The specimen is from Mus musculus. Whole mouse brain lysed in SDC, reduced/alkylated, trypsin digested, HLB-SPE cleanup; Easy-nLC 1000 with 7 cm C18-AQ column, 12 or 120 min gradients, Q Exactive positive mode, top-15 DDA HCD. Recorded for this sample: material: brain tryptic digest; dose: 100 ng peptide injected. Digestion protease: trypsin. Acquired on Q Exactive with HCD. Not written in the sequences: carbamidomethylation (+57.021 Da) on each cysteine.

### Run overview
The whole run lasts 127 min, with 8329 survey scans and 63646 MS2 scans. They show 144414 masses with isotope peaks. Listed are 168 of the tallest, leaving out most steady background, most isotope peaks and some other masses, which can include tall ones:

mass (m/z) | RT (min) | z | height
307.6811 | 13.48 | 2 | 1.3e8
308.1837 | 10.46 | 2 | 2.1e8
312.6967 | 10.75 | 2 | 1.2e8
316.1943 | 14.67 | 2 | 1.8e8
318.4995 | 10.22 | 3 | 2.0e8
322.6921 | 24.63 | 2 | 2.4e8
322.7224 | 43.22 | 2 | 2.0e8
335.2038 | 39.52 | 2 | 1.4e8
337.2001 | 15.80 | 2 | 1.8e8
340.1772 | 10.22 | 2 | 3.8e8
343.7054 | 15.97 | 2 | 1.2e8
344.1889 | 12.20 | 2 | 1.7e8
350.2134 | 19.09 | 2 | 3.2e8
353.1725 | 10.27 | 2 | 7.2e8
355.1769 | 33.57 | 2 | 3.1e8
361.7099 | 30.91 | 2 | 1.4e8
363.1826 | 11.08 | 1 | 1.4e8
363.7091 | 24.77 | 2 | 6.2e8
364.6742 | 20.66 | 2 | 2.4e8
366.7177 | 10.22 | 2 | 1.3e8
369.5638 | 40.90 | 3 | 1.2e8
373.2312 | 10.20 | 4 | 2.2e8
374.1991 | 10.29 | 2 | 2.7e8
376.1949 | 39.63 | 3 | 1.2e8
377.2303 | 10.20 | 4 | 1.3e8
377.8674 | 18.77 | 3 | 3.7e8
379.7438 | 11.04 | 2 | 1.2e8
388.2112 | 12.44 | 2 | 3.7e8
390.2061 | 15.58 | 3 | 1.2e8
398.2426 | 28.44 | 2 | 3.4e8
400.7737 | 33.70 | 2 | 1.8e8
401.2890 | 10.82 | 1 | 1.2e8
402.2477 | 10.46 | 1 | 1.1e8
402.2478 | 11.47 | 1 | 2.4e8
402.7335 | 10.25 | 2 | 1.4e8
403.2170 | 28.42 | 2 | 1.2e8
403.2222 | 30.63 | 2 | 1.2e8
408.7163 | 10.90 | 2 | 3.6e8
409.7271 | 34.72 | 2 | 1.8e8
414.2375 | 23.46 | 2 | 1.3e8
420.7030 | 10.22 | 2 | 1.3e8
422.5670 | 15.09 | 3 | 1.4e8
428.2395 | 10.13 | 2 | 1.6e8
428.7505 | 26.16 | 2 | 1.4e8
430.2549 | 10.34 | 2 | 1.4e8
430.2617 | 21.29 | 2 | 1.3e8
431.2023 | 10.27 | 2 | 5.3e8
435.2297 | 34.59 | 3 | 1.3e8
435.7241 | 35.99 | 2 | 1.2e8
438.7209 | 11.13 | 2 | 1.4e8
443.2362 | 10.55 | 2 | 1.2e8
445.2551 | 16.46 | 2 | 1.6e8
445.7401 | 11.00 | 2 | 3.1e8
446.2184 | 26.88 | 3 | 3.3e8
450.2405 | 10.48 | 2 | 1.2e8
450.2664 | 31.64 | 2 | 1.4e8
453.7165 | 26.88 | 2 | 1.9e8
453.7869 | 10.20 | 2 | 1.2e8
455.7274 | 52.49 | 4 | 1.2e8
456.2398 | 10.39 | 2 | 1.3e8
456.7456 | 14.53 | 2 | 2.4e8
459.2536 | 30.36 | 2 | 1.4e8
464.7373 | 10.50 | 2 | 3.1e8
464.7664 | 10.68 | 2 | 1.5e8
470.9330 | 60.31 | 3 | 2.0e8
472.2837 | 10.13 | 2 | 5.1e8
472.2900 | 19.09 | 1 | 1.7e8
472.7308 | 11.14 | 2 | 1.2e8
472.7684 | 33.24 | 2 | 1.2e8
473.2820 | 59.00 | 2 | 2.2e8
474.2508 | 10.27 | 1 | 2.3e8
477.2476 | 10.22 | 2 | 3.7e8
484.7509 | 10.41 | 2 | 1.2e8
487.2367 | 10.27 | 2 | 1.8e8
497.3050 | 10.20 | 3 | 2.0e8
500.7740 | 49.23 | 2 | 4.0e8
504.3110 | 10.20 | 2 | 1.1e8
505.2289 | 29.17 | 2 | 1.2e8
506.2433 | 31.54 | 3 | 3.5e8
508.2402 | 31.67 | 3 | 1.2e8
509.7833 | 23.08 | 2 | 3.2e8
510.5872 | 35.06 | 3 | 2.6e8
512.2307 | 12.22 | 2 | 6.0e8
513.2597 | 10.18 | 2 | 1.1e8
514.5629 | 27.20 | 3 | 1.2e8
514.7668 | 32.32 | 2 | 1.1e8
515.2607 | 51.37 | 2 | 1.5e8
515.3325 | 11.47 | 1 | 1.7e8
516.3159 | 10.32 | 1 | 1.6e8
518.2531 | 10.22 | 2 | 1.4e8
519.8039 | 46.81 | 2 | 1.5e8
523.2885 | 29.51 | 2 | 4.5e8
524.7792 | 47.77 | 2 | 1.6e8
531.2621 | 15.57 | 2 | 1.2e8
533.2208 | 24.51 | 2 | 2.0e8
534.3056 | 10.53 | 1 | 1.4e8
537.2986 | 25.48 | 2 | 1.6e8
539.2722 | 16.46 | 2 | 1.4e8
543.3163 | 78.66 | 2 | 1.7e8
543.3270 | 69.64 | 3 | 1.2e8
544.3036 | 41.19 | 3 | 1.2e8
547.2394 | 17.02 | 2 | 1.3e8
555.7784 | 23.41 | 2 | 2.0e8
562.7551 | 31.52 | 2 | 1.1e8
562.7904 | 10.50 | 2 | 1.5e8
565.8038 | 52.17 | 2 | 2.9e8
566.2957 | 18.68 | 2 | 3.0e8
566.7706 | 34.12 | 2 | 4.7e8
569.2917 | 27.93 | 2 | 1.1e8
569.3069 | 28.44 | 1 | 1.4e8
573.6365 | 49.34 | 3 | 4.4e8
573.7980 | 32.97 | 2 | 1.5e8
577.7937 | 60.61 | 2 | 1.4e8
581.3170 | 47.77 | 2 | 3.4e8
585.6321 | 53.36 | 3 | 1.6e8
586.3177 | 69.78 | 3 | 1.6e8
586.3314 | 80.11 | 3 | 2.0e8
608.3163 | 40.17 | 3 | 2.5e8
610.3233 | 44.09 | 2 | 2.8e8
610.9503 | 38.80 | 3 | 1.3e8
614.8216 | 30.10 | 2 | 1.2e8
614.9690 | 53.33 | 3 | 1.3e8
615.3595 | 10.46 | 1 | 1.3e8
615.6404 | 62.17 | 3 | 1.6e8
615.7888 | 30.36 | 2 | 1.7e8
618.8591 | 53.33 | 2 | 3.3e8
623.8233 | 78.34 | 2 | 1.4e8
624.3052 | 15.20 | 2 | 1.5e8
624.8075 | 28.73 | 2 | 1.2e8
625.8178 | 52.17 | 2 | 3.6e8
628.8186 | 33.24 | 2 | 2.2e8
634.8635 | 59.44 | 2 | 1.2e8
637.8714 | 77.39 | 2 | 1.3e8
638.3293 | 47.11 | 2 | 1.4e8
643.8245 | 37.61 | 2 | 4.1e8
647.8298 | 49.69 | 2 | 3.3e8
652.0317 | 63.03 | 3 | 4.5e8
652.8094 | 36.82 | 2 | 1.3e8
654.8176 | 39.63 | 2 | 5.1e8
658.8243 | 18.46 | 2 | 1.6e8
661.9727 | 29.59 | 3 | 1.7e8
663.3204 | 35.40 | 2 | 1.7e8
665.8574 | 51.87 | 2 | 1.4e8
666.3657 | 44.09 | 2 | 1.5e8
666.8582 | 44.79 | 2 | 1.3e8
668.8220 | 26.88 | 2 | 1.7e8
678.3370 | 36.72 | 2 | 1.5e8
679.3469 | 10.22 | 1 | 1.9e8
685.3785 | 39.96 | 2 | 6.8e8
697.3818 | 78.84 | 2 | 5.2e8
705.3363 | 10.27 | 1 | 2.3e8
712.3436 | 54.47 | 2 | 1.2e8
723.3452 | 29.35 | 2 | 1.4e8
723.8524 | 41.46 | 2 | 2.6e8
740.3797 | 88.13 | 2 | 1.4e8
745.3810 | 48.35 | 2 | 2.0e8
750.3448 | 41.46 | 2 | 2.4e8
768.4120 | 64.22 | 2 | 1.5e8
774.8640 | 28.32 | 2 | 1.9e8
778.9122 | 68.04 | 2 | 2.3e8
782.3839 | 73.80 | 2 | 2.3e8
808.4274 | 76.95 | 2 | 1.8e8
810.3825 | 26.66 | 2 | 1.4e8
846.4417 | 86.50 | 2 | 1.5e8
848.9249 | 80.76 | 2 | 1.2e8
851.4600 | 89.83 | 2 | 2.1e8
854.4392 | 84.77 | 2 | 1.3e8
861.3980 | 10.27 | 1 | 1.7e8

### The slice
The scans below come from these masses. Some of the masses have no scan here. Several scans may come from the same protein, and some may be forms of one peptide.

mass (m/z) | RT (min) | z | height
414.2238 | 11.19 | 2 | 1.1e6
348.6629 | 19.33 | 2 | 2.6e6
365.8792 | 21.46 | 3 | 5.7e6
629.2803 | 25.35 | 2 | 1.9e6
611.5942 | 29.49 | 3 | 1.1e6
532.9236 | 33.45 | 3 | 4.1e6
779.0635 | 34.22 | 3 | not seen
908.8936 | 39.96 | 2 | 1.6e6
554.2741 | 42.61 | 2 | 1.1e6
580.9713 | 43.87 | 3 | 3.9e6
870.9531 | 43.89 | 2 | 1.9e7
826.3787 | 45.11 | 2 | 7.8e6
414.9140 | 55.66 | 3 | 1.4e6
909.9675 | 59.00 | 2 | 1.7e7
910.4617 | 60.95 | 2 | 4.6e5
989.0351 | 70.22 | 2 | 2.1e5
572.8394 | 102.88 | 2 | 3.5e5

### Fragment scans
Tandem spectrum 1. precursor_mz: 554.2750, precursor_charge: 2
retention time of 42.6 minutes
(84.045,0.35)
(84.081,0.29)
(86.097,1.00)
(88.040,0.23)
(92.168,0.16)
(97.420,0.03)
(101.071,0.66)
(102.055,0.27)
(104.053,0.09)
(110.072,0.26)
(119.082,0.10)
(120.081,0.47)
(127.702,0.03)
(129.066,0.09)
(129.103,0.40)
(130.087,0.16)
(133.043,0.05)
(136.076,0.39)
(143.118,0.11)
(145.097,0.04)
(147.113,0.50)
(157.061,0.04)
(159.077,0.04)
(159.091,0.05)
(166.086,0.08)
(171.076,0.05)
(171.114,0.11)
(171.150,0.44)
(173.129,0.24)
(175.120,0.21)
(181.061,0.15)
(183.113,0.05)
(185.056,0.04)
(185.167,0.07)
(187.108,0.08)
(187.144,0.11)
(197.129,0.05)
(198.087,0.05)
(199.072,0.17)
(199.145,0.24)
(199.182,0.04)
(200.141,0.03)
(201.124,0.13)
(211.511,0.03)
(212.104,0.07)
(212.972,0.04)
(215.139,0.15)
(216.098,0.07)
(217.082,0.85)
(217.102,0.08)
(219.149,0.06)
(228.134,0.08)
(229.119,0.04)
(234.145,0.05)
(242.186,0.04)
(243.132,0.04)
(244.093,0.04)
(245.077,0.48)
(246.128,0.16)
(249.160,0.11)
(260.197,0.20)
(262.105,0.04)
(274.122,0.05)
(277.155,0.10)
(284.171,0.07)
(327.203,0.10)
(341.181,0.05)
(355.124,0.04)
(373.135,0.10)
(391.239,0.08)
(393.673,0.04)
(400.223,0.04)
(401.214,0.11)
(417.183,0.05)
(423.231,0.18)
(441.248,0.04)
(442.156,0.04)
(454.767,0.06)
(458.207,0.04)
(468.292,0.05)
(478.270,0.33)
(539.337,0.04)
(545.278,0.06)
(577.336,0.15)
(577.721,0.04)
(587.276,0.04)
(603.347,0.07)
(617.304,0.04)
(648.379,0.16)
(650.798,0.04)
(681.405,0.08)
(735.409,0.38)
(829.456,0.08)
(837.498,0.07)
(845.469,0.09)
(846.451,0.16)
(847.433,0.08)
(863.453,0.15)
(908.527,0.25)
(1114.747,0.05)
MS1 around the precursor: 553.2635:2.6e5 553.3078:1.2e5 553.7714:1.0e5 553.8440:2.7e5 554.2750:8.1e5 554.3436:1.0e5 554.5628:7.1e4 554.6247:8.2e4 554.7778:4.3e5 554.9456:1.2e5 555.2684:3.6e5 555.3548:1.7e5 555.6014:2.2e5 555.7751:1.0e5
First choice: DEQSAVSMLK [secure]
From: Spectrin beta chain, non-erythrocytic 1 (Sptbn1, Q62261)
Peak assignments: [(84.05, "immonium E-H2O"), (84.08, "immonium K-NH3"), (86.10, "immonium L/I"), (88.04, "a1"), (101.07, "immonium Q"), (102.06, "immonium E"), (104.05, "immonium M"), (129.10, "y1-H2O"), (130.09, "y1-NH3"), (147.11, "y1"), (217.08, "a2"), (242.19, "y2-H2O"), (245.08, "b2"), (260.20, "y2"), (355.12, "b3-H2O"), (373.14, "b3"), (391.24, "y3"), (423.23, "y8-H2O++"), (442.16, "b4-H2O"), (478.27, "y4"), (577.34, "y5"), (648.38, "y6"), (735.41, "y7"), (845.47, "y8-H2O"), (846.45, "y8-NH3"), (863.45, "y8")]
Probably co-isolated: VVAGVAAALAHK, charge 2, m/z 553.84; its peaks: b2 199.15, y2 284.17, b4 327.20, y4 468.29, y7 681.41, y9 837.50, y10 908.53

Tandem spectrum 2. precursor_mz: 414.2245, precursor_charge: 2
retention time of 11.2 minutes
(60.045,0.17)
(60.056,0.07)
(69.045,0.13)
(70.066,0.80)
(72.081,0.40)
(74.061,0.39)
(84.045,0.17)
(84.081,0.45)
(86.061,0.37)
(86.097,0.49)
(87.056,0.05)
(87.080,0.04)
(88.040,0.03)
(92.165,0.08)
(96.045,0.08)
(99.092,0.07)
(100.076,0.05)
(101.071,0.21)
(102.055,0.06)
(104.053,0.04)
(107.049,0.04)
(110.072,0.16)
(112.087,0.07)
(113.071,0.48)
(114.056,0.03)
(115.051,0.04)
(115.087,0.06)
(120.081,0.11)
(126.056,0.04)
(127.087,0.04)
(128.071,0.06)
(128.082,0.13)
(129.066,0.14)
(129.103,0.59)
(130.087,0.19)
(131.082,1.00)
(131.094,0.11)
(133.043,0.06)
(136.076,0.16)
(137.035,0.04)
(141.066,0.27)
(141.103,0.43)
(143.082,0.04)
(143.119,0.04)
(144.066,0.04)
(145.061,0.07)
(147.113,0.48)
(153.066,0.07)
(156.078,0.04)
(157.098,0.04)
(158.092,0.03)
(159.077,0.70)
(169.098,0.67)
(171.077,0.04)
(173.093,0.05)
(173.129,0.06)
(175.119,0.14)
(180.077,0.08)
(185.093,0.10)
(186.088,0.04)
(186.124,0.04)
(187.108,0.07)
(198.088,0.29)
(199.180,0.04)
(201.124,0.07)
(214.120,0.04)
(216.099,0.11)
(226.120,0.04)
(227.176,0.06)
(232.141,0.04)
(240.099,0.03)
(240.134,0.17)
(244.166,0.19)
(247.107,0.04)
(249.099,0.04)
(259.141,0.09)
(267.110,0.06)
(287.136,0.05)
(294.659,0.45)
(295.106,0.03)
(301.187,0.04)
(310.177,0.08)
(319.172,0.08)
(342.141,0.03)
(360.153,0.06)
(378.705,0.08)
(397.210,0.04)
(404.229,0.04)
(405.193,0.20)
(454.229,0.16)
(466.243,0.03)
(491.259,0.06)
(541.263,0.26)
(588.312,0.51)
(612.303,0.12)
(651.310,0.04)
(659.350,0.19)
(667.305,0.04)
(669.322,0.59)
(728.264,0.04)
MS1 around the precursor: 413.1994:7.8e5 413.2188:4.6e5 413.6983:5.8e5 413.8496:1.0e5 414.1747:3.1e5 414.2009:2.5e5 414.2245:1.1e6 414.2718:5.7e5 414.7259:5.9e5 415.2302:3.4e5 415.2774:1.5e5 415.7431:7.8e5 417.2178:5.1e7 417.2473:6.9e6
First choice: APAPSAASR [secure]
From: Synapsin-2 (Syn2, Q64332)
Peak assignments: [(60.05, "immonium S"), (70.07, "immonium P"), (112.09, "immonium R-NH3"), (141.10, "a2"), (158.09, "y1-NH3"), (169.10, "b2"), (175.12, "y1"), (240.13, "b3"), (294.66, "y6++"), (378.71, "y8++"), (404.23, "y4"), (491.26, "y5"), (588.31, "y6"), (659.35, "y7")]

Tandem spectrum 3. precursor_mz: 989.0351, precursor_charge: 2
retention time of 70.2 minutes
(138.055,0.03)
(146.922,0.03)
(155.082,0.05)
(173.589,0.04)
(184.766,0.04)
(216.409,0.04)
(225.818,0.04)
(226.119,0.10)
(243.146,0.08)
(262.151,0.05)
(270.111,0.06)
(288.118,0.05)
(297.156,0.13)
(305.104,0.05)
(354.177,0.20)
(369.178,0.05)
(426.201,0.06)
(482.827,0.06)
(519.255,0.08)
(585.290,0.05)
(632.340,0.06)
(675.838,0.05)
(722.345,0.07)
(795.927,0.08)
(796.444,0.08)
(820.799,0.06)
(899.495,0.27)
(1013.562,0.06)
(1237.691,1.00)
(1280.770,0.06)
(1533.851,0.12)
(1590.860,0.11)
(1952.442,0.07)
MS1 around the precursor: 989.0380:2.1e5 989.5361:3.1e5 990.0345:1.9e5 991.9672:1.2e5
First choice: EASVGPAQPQLPAVLQESR [probable]
From: 2-oxoglutarate dehydrogenase-like, mitochondrial (Ogdhl, B2RXT3)
Peak assignments: [(155.08, "GP internal"), (226.12, "QP internal"), (262.15, "y2"), (270.11, "b3-H2O"), (288.12, "b3"), (297.16, "PAQ internal"), (354.18, "QPQ internal"), (369.18, "b4-H2O"), (426.20, "b5-H2O"), (519.26, "y4"), (632.34, "y5"), (722.35, "b8-H2O"), (795.93, "y15++"), (899.50, "y8"), (1237.69, "y11"), (1533.85, "y14"), (1590.86, "y15")]

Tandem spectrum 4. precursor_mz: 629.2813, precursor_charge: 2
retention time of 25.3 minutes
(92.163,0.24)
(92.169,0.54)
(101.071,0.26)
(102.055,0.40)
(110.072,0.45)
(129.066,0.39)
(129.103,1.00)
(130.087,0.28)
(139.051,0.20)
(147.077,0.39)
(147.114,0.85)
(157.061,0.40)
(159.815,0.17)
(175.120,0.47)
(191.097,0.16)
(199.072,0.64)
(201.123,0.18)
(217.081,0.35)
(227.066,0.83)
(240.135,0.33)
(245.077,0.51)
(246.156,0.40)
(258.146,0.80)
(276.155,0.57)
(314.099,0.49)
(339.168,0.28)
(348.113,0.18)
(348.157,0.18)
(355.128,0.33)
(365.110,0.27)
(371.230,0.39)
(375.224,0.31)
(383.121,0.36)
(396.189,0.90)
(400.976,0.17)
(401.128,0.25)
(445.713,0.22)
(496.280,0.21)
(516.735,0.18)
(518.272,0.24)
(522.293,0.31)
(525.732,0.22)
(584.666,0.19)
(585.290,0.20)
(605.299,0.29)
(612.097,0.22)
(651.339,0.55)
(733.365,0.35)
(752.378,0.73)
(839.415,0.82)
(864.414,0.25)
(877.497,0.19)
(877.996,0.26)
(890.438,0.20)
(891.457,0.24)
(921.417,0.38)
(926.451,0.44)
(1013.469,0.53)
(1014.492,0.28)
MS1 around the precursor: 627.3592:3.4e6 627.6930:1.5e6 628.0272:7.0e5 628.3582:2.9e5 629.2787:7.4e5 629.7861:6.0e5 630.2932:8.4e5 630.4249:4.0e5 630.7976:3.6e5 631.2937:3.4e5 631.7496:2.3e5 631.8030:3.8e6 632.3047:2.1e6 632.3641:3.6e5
First choice: EDSSSTEFVEK [secure]
From: Sorting nexin-2 (Snx2, Q9CWK8)
Peak assignments: [(102.06, "a1"), (129.10, "y1-H2O"), (130.09, "y1-NH3"), (147.11, "y1"), (217.08, "a2"), (227.07, "b2-H2O"), (245.08, "b2"), (258.15, "y2-H2O"), (276.16, "y2"), (314.10, "b3-H2O"), (375.22, "y3"), (401.13, "b4-H2O"), (522.29, "y4"), (651.34, "y5"), (752.38, "y6"), (839.42, "y7"), (926.45, "y8"), (1013.47, "y9")]

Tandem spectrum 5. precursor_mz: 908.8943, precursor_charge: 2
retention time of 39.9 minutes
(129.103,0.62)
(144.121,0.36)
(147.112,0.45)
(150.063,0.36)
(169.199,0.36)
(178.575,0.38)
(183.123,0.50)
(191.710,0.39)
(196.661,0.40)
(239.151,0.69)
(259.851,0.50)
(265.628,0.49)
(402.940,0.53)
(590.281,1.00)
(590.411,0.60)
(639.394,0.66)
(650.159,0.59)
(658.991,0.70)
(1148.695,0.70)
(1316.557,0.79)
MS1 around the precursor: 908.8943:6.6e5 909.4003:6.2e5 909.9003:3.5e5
First choice: KQEDFMTTMDANEEK [uncertain]
From: Spectrin beta chain, non-erythrocytic 1 (Sptbn1, Q62261), if the peptide is right
Peak assignments: [(129.10, "y1-H2O"), (147.11, "y1"), (239.15, "b2-H2O"), (590.28, "y5"), (1316.56, "y11")]

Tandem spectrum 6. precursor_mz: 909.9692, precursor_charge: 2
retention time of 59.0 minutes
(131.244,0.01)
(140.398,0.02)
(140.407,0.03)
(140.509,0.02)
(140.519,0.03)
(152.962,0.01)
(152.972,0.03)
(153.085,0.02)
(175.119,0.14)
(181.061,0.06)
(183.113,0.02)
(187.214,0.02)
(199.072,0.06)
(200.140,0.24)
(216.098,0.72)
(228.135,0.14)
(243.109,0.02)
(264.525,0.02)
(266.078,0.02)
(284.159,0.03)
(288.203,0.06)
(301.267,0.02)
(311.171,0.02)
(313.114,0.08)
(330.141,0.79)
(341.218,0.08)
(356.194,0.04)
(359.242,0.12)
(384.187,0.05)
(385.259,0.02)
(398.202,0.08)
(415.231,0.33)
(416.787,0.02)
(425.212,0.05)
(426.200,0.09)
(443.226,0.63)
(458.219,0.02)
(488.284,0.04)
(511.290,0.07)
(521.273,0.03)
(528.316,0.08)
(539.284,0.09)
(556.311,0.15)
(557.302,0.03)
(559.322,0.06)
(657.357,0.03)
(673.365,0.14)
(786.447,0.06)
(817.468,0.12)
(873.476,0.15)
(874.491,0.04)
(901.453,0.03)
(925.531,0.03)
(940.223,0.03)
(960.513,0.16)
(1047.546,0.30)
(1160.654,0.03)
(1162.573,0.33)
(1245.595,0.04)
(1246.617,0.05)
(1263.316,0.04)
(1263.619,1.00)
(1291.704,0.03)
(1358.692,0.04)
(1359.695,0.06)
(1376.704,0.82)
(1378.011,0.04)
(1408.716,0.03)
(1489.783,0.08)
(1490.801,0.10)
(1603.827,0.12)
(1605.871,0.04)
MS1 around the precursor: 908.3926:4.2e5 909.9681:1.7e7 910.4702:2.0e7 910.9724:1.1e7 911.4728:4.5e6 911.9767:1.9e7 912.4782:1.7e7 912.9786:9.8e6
First choice: SQNIITDSSSLNAEAIR [secure]
From: Spectrin beta chain, non-erythrocytic 1 (Sptbn1, Q62261)
Peak assignments: [(175.12, "y1"), (199.07, "b2-NH3"), (200.14, "NI-CO internal"), (216.10, "b2"), (228.14, "NI internal"), (243.11, "QN internal"), (288.20, "y2"), (313.11, "b3-NH3"), (330.14, "b3"), (341.22, "NII internal"), (356.19, "QNI internal"), (359.24, "y3"), (415.23, "a4"), (425.21, "b4-H2O"), (426.20, "b4-NH3"), (443.23, "b4"), (488.28, "y4"), (528.32, "a5"), (539.28, "b5-NH3"), (556.31, "b5"), (559.32, "y5"), (657.36, "b6"), (673.37, "y6"), (786.45, "y7"), (873.48, "y8"), (901.45, "parent-NH3++"), (960.51, "y9"), (1047.55, "y10"), (1162.57, "y11"), (1263.62, "y12"), (1358.69, "y13-H2O"), (1376.70, "y13"), (1489.78, "y14"), (1603.83, "y15")]

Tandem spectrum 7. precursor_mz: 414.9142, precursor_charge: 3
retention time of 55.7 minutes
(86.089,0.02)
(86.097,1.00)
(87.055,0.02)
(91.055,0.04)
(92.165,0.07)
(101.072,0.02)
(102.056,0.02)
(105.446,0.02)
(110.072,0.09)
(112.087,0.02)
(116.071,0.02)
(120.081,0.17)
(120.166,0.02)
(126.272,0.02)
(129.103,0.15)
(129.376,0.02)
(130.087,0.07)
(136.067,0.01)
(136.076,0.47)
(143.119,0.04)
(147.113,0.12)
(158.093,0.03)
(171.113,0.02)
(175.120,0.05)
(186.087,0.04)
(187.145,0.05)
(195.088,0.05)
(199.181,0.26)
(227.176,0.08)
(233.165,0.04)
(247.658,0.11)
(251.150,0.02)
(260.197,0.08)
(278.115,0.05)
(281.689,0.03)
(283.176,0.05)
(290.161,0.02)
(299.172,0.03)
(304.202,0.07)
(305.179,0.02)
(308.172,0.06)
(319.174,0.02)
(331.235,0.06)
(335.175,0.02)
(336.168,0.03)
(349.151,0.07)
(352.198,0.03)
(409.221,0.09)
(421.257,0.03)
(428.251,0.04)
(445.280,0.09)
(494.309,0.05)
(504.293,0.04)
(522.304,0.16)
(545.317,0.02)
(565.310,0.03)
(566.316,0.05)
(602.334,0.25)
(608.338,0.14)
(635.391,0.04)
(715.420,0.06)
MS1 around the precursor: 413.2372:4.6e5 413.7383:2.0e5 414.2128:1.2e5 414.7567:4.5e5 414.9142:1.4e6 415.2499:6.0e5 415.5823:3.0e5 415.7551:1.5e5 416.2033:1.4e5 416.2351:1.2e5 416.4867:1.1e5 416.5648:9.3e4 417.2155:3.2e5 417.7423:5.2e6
First choice: TIHGLIYNALK [secure]
From: Serine/threonine-protein phosphatase 2A 56 kDa regulatory subunit (Ppp2r5d, Q7TNL5)
Peak assignments: [(86.10, "immonium L/I"), (87.06, "immonium N"), (110.07, "immonium H"), (129.10, "y1-H2O"), (130.09, "y1-NH3"), (136.08, "immonium Y"), (143.12, "GL-CO internal"), (147.11, "y1"), (158.09, "NA-CO internal"), (171.11, "GL internal"), (186.09, "NA internal"), (187.15, "a2"), (195.09, "HG internal"), (199.18, "LI-CO internal"), (227.18, "LI internal"), (251.15, "IH internal"), (260.20, "y2"), (278.12, "YN internal"), (299.17, "NAL internal"), (308.17, "IHG internal"), (331.24, "y3"), (349.15, "YNA internal"), (352.20, "b3"), (409.22, "b4"), (421.26, "IHGL internal"), (428.25, "y4-NH3"), (445.28, "y4"), (494.31, "a5"), (504.29, "b5-H2O"), (522.30, "b5"), (608.34, "y5"), (635.39, "b6")]

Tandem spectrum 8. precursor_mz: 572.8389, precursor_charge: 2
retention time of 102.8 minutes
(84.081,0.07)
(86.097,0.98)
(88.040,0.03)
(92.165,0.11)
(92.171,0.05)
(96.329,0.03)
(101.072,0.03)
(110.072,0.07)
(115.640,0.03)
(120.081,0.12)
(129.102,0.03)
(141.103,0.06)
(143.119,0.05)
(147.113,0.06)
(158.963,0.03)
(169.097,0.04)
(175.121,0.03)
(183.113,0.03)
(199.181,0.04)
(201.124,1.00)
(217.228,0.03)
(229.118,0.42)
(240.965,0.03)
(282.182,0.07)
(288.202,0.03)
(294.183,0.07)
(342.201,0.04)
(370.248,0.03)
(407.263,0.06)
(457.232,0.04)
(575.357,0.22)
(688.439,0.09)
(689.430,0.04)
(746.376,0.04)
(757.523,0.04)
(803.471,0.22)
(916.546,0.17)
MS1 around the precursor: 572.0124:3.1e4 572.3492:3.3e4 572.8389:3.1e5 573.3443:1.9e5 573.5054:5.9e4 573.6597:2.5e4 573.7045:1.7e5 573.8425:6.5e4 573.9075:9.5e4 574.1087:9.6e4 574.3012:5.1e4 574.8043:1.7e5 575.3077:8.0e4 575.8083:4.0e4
First choice: DIIDLPALFK [secure]
From: Protein-arginine deiminase type-2 (Padi2, Q08642)
Peak assignments: [(84.08, "immonium K-NH3"), (86.10, "immonium L/I"), (88.04, "a1"), (120.08, "immonium F"), (129.10, "y1-H2O"), (141.10, "PA-CO internal"), (147.11, "y1"), (169.10, "PA internal"), (201.12, "a2"), (229.12, "b2"), (282.18, "LPA internal"), (294.18, "y2"), (342.20, "b3"), (407.26, "y3"), (457.23, "b4"), (575.36, "y5"), (688.44, "y6"), (803.47, "y7"), (916.55, "y8")]

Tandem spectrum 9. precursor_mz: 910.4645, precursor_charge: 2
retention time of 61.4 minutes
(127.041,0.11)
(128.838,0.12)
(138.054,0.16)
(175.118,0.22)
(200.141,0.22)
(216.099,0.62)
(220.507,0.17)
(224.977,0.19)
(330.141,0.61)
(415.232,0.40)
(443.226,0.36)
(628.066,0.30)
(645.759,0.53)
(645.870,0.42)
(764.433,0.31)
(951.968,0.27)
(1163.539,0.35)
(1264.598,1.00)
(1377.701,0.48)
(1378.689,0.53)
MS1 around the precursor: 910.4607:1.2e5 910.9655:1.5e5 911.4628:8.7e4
Relative to scan 6, this peptide measures about 0.99 Da heavier. Shared peaks include scan 6's b2, b3, b4 and y1. Moved by the same mass: scan 6's y11 to 1163.54, y12 to 1264.60, y13 to 1377.70.
First choice: SQNIITDSSSLN[+0.9840]AEAIR [favoured]
From: Spectrin beta chain, non-erythrocytic 1 (Sptbn1, Q62261), if the peptide is right
Peak assignments: [(175.12, "y1"), (216.10, "b2"), (330.14, "b3"), (415.23, "a4"), (443.23, "b4"), (1163.54, "y11"), (1264.60, "y12"), (1377.70, "y13")]

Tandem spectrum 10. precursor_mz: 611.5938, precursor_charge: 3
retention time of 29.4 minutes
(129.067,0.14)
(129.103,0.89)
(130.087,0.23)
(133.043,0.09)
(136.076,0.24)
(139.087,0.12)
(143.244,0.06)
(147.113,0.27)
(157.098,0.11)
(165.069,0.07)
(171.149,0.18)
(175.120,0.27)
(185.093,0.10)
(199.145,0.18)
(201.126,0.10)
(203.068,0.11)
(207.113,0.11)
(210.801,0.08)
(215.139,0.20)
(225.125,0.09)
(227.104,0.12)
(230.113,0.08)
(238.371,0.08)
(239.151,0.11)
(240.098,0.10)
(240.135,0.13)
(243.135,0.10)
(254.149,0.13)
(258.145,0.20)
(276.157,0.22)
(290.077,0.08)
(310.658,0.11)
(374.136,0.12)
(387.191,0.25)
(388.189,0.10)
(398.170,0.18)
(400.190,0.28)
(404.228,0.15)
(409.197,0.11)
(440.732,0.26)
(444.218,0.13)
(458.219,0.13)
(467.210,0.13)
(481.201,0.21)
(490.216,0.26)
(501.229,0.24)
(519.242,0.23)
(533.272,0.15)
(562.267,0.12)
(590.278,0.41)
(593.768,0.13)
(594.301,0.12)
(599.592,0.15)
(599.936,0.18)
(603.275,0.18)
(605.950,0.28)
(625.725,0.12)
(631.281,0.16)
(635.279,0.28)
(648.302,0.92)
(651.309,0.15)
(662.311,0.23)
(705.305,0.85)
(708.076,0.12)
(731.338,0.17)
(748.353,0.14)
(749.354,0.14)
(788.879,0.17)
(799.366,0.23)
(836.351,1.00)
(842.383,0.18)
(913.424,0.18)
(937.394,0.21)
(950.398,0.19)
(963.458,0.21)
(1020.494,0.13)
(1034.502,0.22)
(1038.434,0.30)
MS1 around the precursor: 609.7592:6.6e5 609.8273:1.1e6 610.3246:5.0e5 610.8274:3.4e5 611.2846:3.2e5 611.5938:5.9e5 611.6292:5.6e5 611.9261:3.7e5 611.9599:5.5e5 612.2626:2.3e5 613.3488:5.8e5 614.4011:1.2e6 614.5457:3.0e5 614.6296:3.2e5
First choice: KQEDFM[+15.9949]TTMDANEEK [secure]
From: Spectrin beta chain, non-erythrocytic 1 (Sptbn1, Q62261)
Peak assignments: [(129.10, "y1-H2O"), (130.09, "y1-NH3"), (147.11, "y1"), (185.09, "b3-NH3++"), (239.15, "b2-H2O"), (240.14, "b2-NH3"), (258.15, "y2-H2O"), (276.16, "y2"), (387.19, "y3-H2O"), (398.17, "b6++"), (490.22, "b8-H2O++"), (501.23, "b4"), (519.24, "y4"), (590.28, "y5"), (631.28, "b5-NH3"), (648.30, "b5"), (705.31, "y6"), (731.34, "b6-CH4SO"), (836.35, "y7"), (937.39, "y8"), (1038.43, "y9")]
Probably co-isolated: RFDSELSQAHEETQR, charge 3, m/z 611.63; its peaks: y1 175.12, y3 404.23, y4 533.27, b5 635.28, y5 662.31, y6 799.37, b8 963.46

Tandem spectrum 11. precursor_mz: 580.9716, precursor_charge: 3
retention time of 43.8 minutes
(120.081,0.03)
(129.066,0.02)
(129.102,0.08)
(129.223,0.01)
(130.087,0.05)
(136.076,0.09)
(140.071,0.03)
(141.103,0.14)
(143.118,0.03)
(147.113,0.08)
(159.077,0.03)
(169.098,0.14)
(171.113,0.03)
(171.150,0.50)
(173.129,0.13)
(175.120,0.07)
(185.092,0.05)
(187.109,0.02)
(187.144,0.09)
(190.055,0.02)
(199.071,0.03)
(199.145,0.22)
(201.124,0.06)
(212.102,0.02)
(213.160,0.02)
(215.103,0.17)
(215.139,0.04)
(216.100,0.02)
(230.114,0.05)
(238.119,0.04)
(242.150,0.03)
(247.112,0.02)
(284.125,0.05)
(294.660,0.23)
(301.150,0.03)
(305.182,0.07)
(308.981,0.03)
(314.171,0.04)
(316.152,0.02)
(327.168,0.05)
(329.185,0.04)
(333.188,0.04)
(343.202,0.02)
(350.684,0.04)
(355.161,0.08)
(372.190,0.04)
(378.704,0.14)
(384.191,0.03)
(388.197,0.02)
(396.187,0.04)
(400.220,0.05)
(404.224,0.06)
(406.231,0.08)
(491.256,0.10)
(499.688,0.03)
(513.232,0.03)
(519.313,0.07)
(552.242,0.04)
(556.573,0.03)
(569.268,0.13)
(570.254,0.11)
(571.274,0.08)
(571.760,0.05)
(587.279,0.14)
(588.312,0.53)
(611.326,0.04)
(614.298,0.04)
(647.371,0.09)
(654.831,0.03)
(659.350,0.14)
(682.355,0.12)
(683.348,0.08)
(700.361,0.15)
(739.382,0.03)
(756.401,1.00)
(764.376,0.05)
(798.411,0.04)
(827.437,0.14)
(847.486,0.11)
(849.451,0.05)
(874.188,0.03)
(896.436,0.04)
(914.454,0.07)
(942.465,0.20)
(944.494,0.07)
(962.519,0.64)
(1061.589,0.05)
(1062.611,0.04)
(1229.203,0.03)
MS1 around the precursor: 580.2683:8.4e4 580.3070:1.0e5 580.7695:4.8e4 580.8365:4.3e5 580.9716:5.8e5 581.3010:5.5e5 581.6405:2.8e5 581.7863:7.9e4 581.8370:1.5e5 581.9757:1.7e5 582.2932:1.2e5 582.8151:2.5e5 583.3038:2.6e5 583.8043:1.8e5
Compared with scan 2, the neutral mass is about 913.46 Da heavier. The peaks in common include scan 2's y1, y4, y5, y6, y6++, y7 and y8++.
First choice: QTAASAGLVDAPAPSAASR [secure]
From: Synapsin-2 (Syn2, Q64332)
Peak assignments: [(129.07, "AG internal"), (141.10, "AP-CO internal"), (143.12, "GL-CO internal"), (159.08, "AS internal"), (169.10, "AP internal"), (171.11, "GL internal"), (175.12, "y1"), (185.09, "PS internal"), (187.11, "VD-CO internal"), (212.10, "b2-H2O"), (213.16, "LV internal"), (215.10, "VD internal"), (216.10, "SAG internal"), (230.11, "b2"), (242.15, "AGL internal"), (284.13, "b3-NH3"), (294.66, "y6++"), (301.15, "b3"), (327.17, "APSA internal"), (329.19, "SAGL internal"), (333.19, "y3"), (355.16, "b4-NH3"), (372.19, "b4"), (378.70, "y8++"), (404.22, "y4"), (491.26, "y5"), (513.23, "b6-NH3"), (569.27, "b7-H2O"), (570.25, "b7-NH3"), (587.28, "b7"), (588.31, "y6"), (659.35, "y7"), (682.36, "b8-H2O"), (700.36, "b8"), (739.38, "y8-NH3"), (756.40, "y8"), (798.41, "y18-NH3++"), (827.44, "y9"), (896.44, "b10-H2O"), (914.45, "b10"), (942.47, "y10")]

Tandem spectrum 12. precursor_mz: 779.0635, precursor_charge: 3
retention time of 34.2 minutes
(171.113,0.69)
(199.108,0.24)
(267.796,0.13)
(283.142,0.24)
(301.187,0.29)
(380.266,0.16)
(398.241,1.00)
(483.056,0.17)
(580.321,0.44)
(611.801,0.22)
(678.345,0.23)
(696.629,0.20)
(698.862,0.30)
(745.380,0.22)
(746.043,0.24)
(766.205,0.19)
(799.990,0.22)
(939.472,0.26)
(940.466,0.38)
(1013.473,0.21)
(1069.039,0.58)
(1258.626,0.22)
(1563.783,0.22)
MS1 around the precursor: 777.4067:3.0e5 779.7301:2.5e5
First choice: TPPQRPPPQGGPGQ[+0.9840]PQGMQPPGK [outside chance] / TPPQRPPPQGGPGQPQ[+0.9840]GMQPPGK [outside chance] / TPPQRPPPQGGPGQPQGMQ[+0.9840]PPGK [outside chance] / TPPQRPPPQ[+0.9840]GGPGQPQGMQPPGK [outside chance]
The fragments leave the site open.
From: Synapsin-2 (Syn2, Q64332)
Peak assignments under the best match: [(171.11, "a2"), (199.11, "b2"), (283.14, "PQG internal"), (301.19, "y3"), (398.24, "y4"), (580.32, "b5"), (611.80, "y12++"), (698.86, "b14++"), (745.38, "y22+++"), (939.47, "y9"), (1069.04, "y21++")]

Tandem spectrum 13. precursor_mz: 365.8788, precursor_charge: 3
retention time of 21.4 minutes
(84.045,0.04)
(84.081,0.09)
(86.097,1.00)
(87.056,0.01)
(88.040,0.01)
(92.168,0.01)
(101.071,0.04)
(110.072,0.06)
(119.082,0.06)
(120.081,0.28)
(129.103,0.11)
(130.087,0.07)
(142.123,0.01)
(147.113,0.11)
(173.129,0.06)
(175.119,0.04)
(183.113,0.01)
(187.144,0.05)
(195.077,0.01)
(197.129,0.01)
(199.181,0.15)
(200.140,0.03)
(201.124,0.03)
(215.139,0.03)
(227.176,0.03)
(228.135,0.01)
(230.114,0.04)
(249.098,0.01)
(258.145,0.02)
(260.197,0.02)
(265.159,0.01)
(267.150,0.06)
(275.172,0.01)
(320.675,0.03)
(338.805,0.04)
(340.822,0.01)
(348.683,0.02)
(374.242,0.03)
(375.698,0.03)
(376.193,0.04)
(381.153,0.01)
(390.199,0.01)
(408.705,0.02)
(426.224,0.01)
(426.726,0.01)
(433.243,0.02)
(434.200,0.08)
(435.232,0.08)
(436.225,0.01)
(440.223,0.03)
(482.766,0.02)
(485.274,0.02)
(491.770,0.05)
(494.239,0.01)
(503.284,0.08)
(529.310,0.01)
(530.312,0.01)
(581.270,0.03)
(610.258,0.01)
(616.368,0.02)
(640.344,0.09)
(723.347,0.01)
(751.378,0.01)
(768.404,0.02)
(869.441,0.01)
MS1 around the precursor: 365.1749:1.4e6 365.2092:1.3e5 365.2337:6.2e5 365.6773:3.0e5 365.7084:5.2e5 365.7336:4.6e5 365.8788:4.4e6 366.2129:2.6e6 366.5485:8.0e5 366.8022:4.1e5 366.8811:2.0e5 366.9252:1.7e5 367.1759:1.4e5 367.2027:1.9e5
First choice: LLTQHENIK [secure]
From: Spectrin beta chain, non-erythrocytic 1 (Sptbn1, Q62261)
Peak assignments: [(84.05, "immonium E-H2O"), (84.08, "immonium K-NH3"), (86.10, "immonium L/I"), (87.06, "immonium N"), (101.07, "immonium Q"), (110.07, "immonium H"), (129.10, "y1-H2O"), (130.09, "y1-NH3"), (147.11, "y1"), (187.14, "LT-CO internal"), (197.13, "LT-H2O internal"), (199.18, "a2"), (200.14, "NI-CO internal"), (215.14, "LT internal"), (227.18, "b2"), (228.14, "NI internal"), (230.11, "TQ internal"), (260.20, "y2"), (320.68, "y5++"), (374.24, "y3"), (375.70, "y6-H2O++"), (376.19, "y6-NH3++"), (381.15, "HEN internal"), (426.22, "y7-H2O++"), (426.73, "y7-H2O++ M+1"), (435.23, "y7++"), (482.77, "y8-H2O++"), (485.27, "y4-H2O"), (491.77, "y8++"), (494.24, "HENI internal"), (503.28, "y4"), (640.34, "y5"), (751.38, "y6-NH3"), (768.40, "y6")]

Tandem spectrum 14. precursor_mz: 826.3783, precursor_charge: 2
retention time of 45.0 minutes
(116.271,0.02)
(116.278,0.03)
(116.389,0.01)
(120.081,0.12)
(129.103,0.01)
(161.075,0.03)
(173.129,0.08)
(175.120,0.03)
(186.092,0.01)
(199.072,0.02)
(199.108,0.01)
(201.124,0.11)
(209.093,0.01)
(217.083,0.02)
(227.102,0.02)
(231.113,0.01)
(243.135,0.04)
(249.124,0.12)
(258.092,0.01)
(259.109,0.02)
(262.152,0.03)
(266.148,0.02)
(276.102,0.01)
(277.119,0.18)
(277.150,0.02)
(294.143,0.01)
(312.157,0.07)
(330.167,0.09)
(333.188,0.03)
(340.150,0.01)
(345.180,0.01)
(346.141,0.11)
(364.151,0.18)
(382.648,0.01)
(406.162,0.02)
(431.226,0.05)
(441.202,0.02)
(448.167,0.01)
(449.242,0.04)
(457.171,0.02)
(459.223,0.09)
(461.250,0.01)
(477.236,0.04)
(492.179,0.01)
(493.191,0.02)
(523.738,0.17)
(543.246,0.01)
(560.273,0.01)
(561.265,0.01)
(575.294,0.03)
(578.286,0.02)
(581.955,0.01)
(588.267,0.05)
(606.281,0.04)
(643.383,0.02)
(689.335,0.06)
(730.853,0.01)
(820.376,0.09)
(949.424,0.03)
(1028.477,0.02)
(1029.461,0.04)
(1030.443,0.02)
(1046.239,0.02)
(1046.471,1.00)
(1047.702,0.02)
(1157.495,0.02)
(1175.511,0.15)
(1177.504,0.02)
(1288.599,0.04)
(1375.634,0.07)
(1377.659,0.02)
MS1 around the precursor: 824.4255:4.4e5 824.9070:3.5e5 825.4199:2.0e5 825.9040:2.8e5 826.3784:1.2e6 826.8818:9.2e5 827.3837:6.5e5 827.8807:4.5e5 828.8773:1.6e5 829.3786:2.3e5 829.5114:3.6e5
First choice: FESLEPEMNNQASR [secure]
From: Spectrin beta chain, non-erythrocytic 1 (Sptbn1, Q62261)
Peak assignments: [(120.08, "immonium F"), (173.13, "SL-CO internal"), (175.12, "y1"), (199.07, "ES-H2O internal"), (199.11, "EP-CO internal"), (201.12, "SL internal"), (209.09, "EP-H2O internal"), (217.08, "ES internal"), (227.10, "EP internal"), (243.14, "LE internal"), (249.12, "a2"), (259.11, "b2-H2O"), (262.15, "y2"), (277.12, "b2"), (312.16, "ESL-H2O internal"), (330.17, "ESL internal"), (333.19, "y3"), (346.14, "b3-H2O"), (364.15, "b3"), (449.24, "a4"), (459.22, "b4-H2O"), (461.25, "y4"), (477.24, "b4"), (523.74, "y9++"), (575.29, "y5"), (578.29, "a5"), (588.27, "y10++"), (606.28, "b5"), (689.34, "y6"), (820.38, "y7"), (949.42, "y8"), (1046.47, "y9"), (1157.50, "y10-H2O"), (1175.51, "y10"), (1288.60, "y11"), (1375.63, "y12")]

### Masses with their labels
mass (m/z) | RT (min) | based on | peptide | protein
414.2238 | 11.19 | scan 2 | APAPSAASR | Syn2
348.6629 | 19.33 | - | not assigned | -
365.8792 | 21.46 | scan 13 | LLTQHENIK | Sptbn1
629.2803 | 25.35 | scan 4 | EDSSSTEFVEK | Snx2
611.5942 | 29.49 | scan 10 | KQEDFM[+15.9949]TTMDANEEK | Sptbn1
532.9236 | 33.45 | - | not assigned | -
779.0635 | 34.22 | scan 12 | TPPQRPPPQGGPGQ[+0.9840]PQGMQPPGK (site uncertain) | Syn2
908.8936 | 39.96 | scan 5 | KQEDFMTTMDANEEK (uncertain) | Sptbn1, if the peptide is right
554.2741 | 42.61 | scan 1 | DEQSAVSMLK | Sptbn1
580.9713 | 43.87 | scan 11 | QTAASAGLVDAPAPSAASR | Syn2
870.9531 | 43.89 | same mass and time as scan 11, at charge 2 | QTAASAGLVDAPAPSAASR | Syn2
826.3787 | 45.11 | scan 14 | FESLEPEMNNQASR | Sptbn1
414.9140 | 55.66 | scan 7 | TIHGLIYNALK | Ppp2r5d
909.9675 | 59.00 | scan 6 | SQNIITDSSSLNAEAIR | Sptbn1
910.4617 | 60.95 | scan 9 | SQNIITDSSSLN[+0.9840]AEAIR (uncertain) | Sptbn1, if the peptide is right
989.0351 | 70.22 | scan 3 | EASVGPAQPQLPAVLQESR | Ogdhl
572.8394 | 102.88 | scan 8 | DIIDLPALFK | Padi2

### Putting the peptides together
- Scans 1, 6, 10, 13 and 14: 5 peptides of Spectrin beta chain, non-erythrocytic 1 (Sptbn1, Q62261). These scans cover residues 891-904, 1100-1108, 1210-1224, 1548-1564 and 1623-1632 of its 2363 residues. Scans 5 and 9 may belong here too.
- Scans 2, 11 and 12: 3 peptides of Synapsin-2 (Syn2, Q64332). These scans cover residues 94-112 and 449-471 of its 586 residues.